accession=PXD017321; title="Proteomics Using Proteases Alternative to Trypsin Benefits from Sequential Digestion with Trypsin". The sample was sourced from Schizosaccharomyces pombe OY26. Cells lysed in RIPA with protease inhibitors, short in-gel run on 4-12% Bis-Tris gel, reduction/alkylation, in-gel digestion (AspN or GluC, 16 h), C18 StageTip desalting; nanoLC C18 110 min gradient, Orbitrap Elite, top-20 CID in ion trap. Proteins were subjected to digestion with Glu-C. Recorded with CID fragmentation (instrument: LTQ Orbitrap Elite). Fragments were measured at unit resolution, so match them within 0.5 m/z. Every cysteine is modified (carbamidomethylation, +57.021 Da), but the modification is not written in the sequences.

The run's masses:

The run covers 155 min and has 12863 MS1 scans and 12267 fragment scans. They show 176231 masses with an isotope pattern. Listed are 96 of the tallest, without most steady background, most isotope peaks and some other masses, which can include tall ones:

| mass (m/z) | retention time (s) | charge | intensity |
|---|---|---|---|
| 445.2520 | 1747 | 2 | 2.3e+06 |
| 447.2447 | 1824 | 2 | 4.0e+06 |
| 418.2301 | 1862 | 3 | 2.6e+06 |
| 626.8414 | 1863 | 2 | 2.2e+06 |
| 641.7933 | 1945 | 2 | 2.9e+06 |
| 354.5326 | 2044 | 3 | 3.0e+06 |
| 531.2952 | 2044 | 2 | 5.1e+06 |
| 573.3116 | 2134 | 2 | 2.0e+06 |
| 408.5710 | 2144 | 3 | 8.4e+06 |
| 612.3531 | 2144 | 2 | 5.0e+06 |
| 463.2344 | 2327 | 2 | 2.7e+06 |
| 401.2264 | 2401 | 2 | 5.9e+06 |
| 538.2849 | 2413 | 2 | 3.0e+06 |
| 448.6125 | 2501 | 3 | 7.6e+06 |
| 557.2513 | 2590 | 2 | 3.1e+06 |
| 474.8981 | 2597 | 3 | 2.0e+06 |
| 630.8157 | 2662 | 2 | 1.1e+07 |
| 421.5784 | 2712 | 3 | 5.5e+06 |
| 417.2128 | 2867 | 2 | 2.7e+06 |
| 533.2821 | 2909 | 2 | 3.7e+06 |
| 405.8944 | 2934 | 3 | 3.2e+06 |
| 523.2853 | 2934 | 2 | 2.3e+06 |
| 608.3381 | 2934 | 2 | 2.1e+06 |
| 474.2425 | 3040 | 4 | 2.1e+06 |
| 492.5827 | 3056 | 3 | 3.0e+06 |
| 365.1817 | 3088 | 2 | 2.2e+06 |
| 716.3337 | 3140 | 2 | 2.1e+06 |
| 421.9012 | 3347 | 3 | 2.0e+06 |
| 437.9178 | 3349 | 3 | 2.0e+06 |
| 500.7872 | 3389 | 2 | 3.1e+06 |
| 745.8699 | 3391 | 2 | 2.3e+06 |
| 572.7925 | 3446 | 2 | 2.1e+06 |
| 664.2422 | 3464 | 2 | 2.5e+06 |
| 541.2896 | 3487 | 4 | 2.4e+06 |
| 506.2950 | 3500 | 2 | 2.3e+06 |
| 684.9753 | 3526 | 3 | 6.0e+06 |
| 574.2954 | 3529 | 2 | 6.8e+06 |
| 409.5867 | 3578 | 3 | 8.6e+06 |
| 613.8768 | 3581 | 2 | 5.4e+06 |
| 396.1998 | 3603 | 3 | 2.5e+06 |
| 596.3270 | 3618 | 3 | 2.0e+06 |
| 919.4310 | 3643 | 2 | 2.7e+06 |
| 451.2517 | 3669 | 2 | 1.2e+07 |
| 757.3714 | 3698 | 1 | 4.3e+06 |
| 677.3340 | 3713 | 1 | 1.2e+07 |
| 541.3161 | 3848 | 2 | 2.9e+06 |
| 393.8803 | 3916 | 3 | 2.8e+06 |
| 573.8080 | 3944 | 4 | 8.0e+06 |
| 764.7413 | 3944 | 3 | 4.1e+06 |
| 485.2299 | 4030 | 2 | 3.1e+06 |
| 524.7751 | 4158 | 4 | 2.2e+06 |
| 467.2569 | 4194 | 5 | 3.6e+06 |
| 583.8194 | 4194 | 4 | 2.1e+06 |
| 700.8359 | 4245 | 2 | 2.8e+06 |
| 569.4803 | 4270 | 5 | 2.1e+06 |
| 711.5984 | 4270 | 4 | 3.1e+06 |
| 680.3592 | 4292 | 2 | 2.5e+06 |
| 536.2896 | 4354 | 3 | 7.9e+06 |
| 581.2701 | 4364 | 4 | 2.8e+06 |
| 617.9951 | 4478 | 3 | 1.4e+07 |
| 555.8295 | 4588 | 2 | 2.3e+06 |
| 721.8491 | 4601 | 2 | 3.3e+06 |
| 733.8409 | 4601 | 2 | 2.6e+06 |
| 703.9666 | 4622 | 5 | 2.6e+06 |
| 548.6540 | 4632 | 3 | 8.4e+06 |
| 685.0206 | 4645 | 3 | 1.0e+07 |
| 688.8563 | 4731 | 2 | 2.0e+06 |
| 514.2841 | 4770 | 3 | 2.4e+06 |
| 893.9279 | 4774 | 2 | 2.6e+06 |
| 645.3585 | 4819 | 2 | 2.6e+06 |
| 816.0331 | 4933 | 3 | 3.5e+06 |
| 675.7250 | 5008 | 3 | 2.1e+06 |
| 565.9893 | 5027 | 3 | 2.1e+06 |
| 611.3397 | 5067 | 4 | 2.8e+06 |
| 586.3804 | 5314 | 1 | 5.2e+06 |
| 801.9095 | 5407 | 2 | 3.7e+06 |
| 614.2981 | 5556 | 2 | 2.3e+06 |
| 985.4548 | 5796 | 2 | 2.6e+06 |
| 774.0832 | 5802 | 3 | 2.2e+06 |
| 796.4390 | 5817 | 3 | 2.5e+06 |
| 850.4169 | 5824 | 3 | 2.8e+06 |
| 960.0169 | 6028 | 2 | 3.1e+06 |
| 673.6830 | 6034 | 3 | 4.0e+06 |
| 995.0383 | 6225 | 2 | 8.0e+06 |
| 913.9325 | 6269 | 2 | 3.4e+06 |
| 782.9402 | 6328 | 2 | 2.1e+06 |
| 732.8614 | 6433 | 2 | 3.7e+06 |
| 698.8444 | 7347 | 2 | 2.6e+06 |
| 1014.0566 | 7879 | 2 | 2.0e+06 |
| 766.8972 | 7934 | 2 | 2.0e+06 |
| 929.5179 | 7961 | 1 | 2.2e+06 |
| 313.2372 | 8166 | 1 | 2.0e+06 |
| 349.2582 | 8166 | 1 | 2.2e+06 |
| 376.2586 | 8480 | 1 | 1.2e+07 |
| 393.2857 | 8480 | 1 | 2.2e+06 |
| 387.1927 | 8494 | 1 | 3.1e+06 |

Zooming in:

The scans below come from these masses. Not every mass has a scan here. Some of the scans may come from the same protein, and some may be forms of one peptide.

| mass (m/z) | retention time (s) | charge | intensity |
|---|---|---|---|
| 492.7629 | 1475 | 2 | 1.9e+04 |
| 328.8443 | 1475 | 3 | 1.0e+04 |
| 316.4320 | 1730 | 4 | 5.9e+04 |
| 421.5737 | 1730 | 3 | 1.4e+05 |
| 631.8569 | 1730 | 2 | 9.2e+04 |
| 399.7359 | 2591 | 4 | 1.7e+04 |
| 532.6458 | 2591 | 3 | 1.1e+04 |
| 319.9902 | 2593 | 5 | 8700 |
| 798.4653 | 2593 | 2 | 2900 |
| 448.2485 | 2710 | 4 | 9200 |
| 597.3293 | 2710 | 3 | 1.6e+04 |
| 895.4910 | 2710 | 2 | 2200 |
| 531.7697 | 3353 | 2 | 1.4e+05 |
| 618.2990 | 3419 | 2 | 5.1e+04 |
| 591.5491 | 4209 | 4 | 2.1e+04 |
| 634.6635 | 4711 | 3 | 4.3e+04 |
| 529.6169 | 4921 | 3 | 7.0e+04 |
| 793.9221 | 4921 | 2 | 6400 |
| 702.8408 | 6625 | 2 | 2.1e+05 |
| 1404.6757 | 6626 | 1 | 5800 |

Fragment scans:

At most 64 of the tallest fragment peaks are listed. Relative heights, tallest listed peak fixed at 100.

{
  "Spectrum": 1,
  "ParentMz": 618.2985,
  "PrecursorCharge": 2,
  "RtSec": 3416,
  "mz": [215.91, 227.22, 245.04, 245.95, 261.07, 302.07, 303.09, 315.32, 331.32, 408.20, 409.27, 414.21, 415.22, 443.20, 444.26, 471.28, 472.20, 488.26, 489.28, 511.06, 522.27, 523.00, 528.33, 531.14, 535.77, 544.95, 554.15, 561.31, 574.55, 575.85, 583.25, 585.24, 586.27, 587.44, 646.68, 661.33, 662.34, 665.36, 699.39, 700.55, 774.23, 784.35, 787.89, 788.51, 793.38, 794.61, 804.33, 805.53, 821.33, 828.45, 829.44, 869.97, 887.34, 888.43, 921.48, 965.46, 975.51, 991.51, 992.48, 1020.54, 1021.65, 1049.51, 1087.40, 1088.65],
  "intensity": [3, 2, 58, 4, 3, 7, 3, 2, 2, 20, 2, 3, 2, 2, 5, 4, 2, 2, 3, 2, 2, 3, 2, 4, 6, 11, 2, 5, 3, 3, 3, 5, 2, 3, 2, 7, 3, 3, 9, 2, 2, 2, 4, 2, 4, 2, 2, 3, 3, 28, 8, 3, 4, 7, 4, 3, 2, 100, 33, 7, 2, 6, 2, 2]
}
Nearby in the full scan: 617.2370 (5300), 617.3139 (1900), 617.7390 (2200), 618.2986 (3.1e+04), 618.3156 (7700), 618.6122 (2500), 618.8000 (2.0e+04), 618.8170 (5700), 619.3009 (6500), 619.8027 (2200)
Candidate: SVAARDVEYPE, probability 98%
Identified fragments:
m/z 227.22: y2-H2O
m/z 245.04: y2
m/z 408.20: y3
m/z 409.27: y3+i
m/z 544.95: b10^2
m/z 583.25: b6-NH3
m/z 699.39: b7
m/z 700.55: b7+i
m/z 828.45: b8
m/z 829.44: b8+i
m/z 991.51: b9
m/z 992.48: b9+i
m/z 1049.51: y9
m/z 1088.65: b10

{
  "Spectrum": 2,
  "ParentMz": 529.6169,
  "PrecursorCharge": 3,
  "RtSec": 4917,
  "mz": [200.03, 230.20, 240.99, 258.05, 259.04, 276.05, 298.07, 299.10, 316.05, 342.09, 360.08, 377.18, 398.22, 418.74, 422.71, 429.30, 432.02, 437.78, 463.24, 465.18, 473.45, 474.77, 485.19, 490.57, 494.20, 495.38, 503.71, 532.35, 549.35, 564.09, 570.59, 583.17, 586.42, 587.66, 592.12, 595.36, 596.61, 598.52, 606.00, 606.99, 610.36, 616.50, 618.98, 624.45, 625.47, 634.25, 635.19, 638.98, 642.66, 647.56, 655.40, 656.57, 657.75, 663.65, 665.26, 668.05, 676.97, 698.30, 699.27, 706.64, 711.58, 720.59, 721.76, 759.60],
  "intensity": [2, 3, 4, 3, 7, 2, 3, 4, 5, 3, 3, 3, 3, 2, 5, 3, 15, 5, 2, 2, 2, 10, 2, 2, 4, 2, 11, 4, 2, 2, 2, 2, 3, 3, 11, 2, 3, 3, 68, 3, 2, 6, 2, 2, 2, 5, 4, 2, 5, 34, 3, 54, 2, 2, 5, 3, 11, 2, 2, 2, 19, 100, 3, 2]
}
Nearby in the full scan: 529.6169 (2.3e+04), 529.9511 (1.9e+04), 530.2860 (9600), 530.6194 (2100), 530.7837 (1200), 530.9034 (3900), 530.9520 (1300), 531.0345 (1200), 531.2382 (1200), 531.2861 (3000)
Candidate: AKAAMILHGLGFTQE, probability 99%
Identified fragments:
m/z 276.05: y2
m/z 377.18: y3
m/z 432.02: b13-H2O^3
m/z 474.77: b14-H2O^3
m/z 503.71: b10^2
m/z 586.42: b6
m/z 606.00: b12^2
m/z 647.56: b13-H2O^2
m/z 656.57: b13^2
m/z 711.58: b14-H2O^2
m/z 720.59: b14^2

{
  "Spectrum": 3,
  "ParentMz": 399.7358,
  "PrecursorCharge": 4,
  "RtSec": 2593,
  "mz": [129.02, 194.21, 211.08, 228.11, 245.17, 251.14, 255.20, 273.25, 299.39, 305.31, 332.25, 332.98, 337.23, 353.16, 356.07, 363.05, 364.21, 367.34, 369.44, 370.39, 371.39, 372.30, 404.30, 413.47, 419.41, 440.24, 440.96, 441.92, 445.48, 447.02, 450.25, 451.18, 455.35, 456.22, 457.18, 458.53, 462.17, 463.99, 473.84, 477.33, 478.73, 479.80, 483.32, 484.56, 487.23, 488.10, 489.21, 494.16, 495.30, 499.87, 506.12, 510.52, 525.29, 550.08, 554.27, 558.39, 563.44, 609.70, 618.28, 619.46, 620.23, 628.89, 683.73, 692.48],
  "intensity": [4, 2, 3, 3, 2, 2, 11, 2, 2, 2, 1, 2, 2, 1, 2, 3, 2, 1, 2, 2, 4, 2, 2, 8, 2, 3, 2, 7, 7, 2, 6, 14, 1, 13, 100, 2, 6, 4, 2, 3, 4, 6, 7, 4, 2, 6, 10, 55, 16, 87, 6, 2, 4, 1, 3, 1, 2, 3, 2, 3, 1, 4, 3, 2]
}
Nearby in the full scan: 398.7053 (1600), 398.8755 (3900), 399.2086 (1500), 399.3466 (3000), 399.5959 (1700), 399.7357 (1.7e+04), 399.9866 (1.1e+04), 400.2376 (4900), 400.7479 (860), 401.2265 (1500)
Candidate: VQSRDTTAKVKHLI, probability 95%
Identified fragments:
m/z 211.08: b2-NH3
m/z 228.11: b2
m/z 245.17: y2
m/z 451.18: y12-H2O^3 or b12^3
m/z 457.18: y12^3
m/z 489.21: b13^3
m/z 494.16: b9^2
m/z 499.87: y13^3

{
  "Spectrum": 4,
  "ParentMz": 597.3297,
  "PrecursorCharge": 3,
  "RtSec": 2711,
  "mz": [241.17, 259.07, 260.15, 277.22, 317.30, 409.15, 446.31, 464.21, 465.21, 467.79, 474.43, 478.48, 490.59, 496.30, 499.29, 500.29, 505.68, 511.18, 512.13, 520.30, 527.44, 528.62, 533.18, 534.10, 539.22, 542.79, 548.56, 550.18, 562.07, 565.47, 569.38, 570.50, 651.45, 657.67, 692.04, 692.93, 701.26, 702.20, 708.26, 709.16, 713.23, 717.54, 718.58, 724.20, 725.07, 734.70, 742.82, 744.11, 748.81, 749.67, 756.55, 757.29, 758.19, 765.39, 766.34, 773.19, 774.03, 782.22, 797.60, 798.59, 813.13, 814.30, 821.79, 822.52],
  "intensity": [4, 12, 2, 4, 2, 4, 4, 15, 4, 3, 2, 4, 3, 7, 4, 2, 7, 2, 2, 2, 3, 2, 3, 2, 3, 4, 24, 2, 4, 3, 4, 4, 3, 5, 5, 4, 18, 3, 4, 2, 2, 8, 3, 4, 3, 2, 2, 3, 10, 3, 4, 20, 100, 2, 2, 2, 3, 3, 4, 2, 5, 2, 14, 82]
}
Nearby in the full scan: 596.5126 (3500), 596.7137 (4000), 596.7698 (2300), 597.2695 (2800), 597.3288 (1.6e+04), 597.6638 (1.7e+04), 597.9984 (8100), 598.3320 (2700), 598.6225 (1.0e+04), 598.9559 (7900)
Candidate: VKDKKVVKLDCSIEE, probability 95%
Identified fragments:
m/z 259.07: y2-H2O
m/z 277.22: y2
m/z 548.56: b14^3
m/z 701.26: b12^2
m/z 748.81: b13-H2O^2 or b13-NH3^2
m/z 757.29: b13^2
m/z 797.60: b7
m/z 798.59: b7+i
m/z 821.79: b14^2

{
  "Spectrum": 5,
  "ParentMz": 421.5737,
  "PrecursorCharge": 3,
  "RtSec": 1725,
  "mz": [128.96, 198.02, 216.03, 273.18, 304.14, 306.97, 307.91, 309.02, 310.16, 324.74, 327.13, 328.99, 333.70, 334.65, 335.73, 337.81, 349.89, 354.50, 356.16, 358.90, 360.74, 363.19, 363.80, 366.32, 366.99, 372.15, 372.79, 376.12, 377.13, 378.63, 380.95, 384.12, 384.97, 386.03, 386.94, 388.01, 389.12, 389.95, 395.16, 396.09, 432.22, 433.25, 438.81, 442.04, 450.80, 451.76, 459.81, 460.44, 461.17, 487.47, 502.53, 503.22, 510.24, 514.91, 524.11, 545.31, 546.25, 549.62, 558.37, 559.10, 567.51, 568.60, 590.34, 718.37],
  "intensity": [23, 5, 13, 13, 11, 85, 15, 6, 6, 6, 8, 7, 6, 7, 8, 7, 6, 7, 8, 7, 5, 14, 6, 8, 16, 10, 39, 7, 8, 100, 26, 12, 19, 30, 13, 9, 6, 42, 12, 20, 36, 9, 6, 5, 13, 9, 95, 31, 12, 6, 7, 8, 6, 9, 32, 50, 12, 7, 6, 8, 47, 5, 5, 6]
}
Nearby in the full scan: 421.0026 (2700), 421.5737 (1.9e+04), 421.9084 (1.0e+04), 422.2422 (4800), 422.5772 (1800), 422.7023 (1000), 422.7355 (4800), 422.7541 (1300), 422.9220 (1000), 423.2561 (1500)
Candidate: [Acetyl]-SSKSASKLKRE, probability 99%
Identified fragments:
m/z 273.18: y4^2
m/z 304.14: y2
m/z 306.97: y8^3
m/z 327.13: b3-H2O
m/z 378.63: y10^3
m/z 380.95: y6^2
m/z 432.22: y3 or b4
m/z 459.81: y8^2
m/z 503.22: b5
m/z 524.11: y9^2
m/z 545.31: y4
m/z 546.25: y4+i
m/z 567.51: y10^2
m/z 590.34: b6
m/z 718.37: b7

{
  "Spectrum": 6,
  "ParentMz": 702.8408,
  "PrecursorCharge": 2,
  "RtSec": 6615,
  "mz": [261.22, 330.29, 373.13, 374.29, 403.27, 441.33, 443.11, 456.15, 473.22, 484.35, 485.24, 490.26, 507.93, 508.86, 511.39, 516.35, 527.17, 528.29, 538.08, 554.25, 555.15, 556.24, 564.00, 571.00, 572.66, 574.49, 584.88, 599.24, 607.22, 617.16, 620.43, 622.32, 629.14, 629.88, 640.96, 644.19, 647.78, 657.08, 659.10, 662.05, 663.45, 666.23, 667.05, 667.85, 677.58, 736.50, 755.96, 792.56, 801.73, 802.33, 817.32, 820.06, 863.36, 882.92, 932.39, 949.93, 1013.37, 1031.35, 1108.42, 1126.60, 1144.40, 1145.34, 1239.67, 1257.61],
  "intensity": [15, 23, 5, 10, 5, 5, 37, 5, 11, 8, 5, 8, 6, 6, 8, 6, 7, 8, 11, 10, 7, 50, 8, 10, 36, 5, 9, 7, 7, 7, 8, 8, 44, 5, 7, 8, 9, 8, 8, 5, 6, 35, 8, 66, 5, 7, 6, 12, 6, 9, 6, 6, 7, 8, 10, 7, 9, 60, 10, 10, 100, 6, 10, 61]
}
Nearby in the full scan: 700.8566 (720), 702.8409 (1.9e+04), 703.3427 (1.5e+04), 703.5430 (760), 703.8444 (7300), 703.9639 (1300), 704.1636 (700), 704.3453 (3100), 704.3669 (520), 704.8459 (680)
Candidate: LSTADDVDDVLLE, probability 99%
Identified fragments:
m/z 261.22: y2
m/z 373.13: b4
m/z 374.29: y3
m/z 473.22: y4
m/z 802.33: y7
m/z 817.32: b8
m/z 932.39: b9
m/z 1013.37: b10-H2O
m/z 1031.35: b10
m/z 1126.60: b11-H2O
m/z 1144.40: b11
m/z 1145.34: b11+i
m/z 1239.67: b12-H2O
m/z 1257.61: b12

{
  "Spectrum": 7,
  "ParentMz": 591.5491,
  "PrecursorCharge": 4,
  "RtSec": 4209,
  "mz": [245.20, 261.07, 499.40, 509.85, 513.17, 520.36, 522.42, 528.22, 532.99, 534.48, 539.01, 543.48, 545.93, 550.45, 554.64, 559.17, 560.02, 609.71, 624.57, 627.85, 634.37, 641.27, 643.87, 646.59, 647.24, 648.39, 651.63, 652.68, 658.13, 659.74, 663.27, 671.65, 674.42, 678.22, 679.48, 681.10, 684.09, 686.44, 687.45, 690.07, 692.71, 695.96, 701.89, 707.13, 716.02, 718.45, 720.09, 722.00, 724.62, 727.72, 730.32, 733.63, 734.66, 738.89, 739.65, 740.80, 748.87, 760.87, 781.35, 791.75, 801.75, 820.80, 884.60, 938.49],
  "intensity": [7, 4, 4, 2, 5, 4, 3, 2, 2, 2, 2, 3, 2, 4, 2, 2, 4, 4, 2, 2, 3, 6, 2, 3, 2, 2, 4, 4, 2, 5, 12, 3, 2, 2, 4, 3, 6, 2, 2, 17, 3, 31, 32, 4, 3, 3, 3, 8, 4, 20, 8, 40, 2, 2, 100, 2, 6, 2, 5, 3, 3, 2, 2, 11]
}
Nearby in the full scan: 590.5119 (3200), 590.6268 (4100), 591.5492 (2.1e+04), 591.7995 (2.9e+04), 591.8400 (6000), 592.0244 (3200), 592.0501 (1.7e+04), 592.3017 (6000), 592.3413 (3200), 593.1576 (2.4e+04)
Candidate: LNHGQRYGLLGDNGSGKSTFLE, probability 95%
Identified fragments:
m/z 261.07: y2
m/z 550.45: b5
m/z 663.27: y13^2 or b12^2
m/z 701.89: b20^3
m/z 739.65: b21^3 or b14-H2O^2
m/z 781.35: y7

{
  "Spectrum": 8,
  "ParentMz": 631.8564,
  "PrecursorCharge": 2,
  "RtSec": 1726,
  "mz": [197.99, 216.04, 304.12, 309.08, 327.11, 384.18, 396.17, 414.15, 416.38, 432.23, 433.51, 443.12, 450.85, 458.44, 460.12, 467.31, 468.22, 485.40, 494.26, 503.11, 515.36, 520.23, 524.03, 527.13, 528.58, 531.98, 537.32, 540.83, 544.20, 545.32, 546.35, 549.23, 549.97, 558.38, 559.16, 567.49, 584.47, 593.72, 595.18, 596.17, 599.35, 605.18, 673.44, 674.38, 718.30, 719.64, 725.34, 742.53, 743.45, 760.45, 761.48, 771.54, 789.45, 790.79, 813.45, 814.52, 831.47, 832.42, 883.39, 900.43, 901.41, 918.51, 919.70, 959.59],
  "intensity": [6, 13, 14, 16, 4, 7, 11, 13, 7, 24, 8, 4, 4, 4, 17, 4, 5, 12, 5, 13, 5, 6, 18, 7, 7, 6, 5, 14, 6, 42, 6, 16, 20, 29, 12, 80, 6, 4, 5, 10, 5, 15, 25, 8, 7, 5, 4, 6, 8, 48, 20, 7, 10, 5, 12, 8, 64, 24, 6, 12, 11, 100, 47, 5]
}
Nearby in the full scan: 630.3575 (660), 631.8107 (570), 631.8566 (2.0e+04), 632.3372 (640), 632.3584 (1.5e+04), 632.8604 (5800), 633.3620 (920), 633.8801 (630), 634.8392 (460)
The same neutral mass as scan 5, at another charge and at about the same time. The peaks in common include scan 5's b5, b7, y2, y4, y9^2 and y10^2.
Candidate: [Acetyl]-SSKSASKLKRE, probability 99%
Identified fragments:
m/z 304.12: y2
m/z 327.11: b3-H2O
m/z 414.15: b4-H2O
m/z 432.23: b4 or y3
m/z 503.11: b5
m/z 524.03: y9^2
m/z 545.32: y4
m/z 546.35: y4+i
m/z 558.38: b10^2 or y10-H2O^2
m/z 567.49: y10^2
m/z 673.44: y5
m/z 674.38: y5+i
m/z 718.30: b7
m/z 742.53: y6-H2O
m/z 743.45: y6-NH3
m/z 760.45: y6
m/z 761.48: y6+i
m/z 813.45: b8-H2O or y7-H2O
m/z 831.47: y7
m/z 832.42: y7+i
m/z 918.51: y8
m/z 919.70: y8+i
m/z 959.59: b9

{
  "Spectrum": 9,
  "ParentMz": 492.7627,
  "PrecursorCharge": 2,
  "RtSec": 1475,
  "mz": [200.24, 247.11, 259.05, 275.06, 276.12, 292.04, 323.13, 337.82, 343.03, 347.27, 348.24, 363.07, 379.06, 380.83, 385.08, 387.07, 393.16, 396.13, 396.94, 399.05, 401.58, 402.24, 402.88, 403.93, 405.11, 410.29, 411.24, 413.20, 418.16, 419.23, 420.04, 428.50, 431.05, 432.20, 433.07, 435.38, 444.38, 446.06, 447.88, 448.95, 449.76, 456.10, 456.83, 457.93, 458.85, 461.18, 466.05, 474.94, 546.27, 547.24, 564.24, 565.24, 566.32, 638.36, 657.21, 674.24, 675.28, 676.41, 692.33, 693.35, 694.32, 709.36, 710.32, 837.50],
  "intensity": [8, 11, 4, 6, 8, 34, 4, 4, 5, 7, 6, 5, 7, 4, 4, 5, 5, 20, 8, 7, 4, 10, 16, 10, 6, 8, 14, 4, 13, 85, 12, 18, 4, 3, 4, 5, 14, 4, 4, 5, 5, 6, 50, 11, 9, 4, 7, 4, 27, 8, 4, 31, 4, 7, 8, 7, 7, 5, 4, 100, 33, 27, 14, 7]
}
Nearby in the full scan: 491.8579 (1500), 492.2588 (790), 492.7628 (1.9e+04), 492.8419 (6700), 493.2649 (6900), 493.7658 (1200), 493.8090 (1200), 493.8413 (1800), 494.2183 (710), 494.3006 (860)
Candidate: YKKSMAKE, probability 99%
Identified fragments:
m/z 275.06: b2-NH3
m/z 276.12: y2
m/z 292.04: b2
m/z 402.24: b3-H2O
m/z 411.24: y7^2
m/z 419.23: b7^2
m/z 461.18: y4-NH3
m/z 565.24: y5
m/z 566.32: y5+i
m/z 638.36: b5
m/z 692.33: b6-NH3
m/z 693.35: y6
m/z 694.32: y6+i
m/z 709.36: b6
m/z 710.32: b6+i
m/z 837.50: b7

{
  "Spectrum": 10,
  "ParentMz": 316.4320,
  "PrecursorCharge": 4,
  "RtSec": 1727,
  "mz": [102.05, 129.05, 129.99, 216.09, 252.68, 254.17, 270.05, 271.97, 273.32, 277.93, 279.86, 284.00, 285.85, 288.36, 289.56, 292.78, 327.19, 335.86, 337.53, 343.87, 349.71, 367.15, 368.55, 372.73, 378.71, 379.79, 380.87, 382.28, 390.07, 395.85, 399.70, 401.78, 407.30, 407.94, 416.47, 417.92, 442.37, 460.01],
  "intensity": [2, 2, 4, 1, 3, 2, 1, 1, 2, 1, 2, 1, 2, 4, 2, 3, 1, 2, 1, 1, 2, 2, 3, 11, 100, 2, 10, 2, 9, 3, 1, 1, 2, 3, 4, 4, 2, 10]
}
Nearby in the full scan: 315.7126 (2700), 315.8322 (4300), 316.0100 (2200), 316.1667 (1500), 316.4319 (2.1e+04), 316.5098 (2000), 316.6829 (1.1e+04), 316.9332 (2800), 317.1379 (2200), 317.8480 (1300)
Same neutral mass as scan 5, in a different charge state and at about the same time. The peaks in common include that scan's y6^2, y8^2 and y10^3.
Candidate: [Acetyl]-SSKSASKLKRE, probability 99%
Identified fragments:
m/z 372.73: b10^3 or y10-H2O^3
m/z 378.71: y10^3
m/z 380.87: y6^2
m/z 460.01: y8^2

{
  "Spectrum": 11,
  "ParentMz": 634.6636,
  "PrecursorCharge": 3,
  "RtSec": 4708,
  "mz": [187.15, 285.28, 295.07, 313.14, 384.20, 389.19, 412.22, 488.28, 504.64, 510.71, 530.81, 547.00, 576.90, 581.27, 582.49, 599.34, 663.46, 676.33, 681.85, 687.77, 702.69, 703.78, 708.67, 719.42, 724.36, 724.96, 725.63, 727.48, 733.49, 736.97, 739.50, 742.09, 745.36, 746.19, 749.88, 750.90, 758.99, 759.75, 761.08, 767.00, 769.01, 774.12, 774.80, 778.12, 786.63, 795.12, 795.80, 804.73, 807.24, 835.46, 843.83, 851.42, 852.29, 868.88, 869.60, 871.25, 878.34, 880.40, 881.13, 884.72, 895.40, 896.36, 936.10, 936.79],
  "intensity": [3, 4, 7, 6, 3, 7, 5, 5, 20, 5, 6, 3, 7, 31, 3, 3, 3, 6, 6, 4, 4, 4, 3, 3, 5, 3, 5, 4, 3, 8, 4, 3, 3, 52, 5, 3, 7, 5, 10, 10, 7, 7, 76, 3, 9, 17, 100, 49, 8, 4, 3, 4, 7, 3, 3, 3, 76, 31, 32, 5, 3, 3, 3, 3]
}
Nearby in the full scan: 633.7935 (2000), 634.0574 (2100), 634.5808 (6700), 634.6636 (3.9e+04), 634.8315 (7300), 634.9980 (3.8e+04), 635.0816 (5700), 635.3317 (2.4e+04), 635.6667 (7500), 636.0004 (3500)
Candidate: AAGLVEKPEPPRQFSFE, probability 99%
Identified fragments:
m/z 313.14: b4
m/z 412.22: b5
m/z 504.64: y8^2
m/z 746.19: y12^2
m/z 761.08: b14^2
m/z 786.63: y13-H2O^2
m/z 795.80: y13^2
m/z 804.73: b15^2
m/z 878.34: b16^2
m/z 880.40: y15^2
m/z 895.40: b9

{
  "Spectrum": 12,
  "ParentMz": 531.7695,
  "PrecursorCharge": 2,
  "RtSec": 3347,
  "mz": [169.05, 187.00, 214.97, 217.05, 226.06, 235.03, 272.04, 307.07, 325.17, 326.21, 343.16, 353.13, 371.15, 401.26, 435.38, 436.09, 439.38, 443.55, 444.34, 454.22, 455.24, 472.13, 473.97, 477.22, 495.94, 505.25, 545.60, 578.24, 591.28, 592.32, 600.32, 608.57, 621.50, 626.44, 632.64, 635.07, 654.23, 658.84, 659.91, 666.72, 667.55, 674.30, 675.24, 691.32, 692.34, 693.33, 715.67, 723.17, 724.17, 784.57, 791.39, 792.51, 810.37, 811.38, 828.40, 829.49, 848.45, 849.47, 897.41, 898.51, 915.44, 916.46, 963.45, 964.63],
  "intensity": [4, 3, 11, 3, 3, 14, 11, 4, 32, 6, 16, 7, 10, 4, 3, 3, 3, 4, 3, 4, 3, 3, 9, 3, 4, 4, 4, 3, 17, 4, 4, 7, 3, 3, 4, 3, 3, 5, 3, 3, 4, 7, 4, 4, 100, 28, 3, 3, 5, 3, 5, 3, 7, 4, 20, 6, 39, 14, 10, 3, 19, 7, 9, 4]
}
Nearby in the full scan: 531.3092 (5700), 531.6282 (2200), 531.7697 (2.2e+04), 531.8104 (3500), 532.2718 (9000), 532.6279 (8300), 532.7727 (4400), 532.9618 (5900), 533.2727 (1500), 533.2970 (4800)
Candidate: VDGVTKDLSE, probability 99%
Identified fragments:
m/z 187.00: a2
m/z 214.97: b2
m/z 217.05: y2-H2O
m/z 235.03: y2
m/z 272.04: b3
m/z 343.16: a4
m/z 353.13: b4-H2O
m/z 371.15: b4
m/z 454.22: b5-H2O
m/z 472.13: b5
m/z 591.28: y5
m/z 592.32: y5+i
m/z 600.32: b6
m/z 674.30: y6-H2O
m/z 692.34: y6
m/z 693.33: y6+i
m/z 791.39: y7
m/z 792.51: y7+i
m/z 810.37: b8-H2O
m/z 828.40: b8
m/z 829.49: b8+i
m/z 848.45: y8
m/z 849.47: y8+i
m/z 897.41: b9-H2O
m/z 915.44: b9
m/z 916.46: b9+i
m/z 963.45: y9
m/z 964.63: y9+i

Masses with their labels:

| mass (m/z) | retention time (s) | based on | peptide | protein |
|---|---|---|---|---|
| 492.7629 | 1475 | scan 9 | YKKSMAKE | SPBC16H5.08c |
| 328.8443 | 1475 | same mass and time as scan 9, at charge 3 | YKKSMAKE | SPBC16H5.08c |
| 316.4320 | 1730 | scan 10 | [Acetyl]-SSKSASKLKRE | SPBC16H5.08c |
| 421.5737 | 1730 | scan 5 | [Acetyl]-SSKSASKLKRE | SPBC16H5.08c |
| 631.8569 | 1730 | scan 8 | [Acetyl]-SSKSASKLKRE | SPBC16H5.08c |
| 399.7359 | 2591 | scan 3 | VQSRDTTAKVKHLI | SPBC16H5.08c |
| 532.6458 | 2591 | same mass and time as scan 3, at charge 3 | VQSRDTTAKVKHLI | SPBC16H5.08c |
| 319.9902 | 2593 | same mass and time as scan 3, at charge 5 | VQSRDTTAKVKHLI | SPBC16H5.08c |
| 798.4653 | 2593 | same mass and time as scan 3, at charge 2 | VQSRDTTAKVKHLI | SPBC16H5.08c |
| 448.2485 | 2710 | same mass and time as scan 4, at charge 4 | VKDKKVVKLDCSIEE | SPBC16H5.08c |
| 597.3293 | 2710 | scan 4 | VKDKKVVKLDCSIEE | SPBC16H5.08c |
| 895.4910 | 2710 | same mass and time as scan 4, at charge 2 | VKDKKVVKLDCSIEE | SPBC16H5.08c |
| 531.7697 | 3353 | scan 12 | VDGVTKDLSE | SPBC16H5.08c |
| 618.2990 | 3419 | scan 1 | SVAARDVEYPE | SPBC16H5.08c |
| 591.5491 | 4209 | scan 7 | LNHGQRYGLLGDNGSGKSTFLE | SPBC16H5.08c |
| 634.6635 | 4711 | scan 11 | AAGLVEKPEPPRQFSFE | SPBC16H5.08c |
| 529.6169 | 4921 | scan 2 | AKAAMILHGLGFTQE | SPBC16H5.08c |
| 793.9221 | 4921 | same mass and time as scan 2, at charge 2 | AKAAMILHGLGFTQE | SPBC16H5.08c |
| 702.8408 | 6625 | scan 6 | LSTADDVDDVLLE | SPBC16H5.08c |
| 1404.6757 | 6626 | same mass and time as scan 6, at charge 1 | LSTADDVDDVLLE | SPBC16H5.08c |

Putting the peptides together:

- Scans 1, 2, 3, 4, 5, 6, 7, 8, 9, 10, 11 and 12: 10 peptides of Uncharacterized ABC transporter ATP-binding protein C16H5.08c (SPBC16H5.08c, O42943). These scans cover residues 2-12, 42-51, 98-130, 170-182, 198-212, 360-376 and 582-618 of its 618 residues.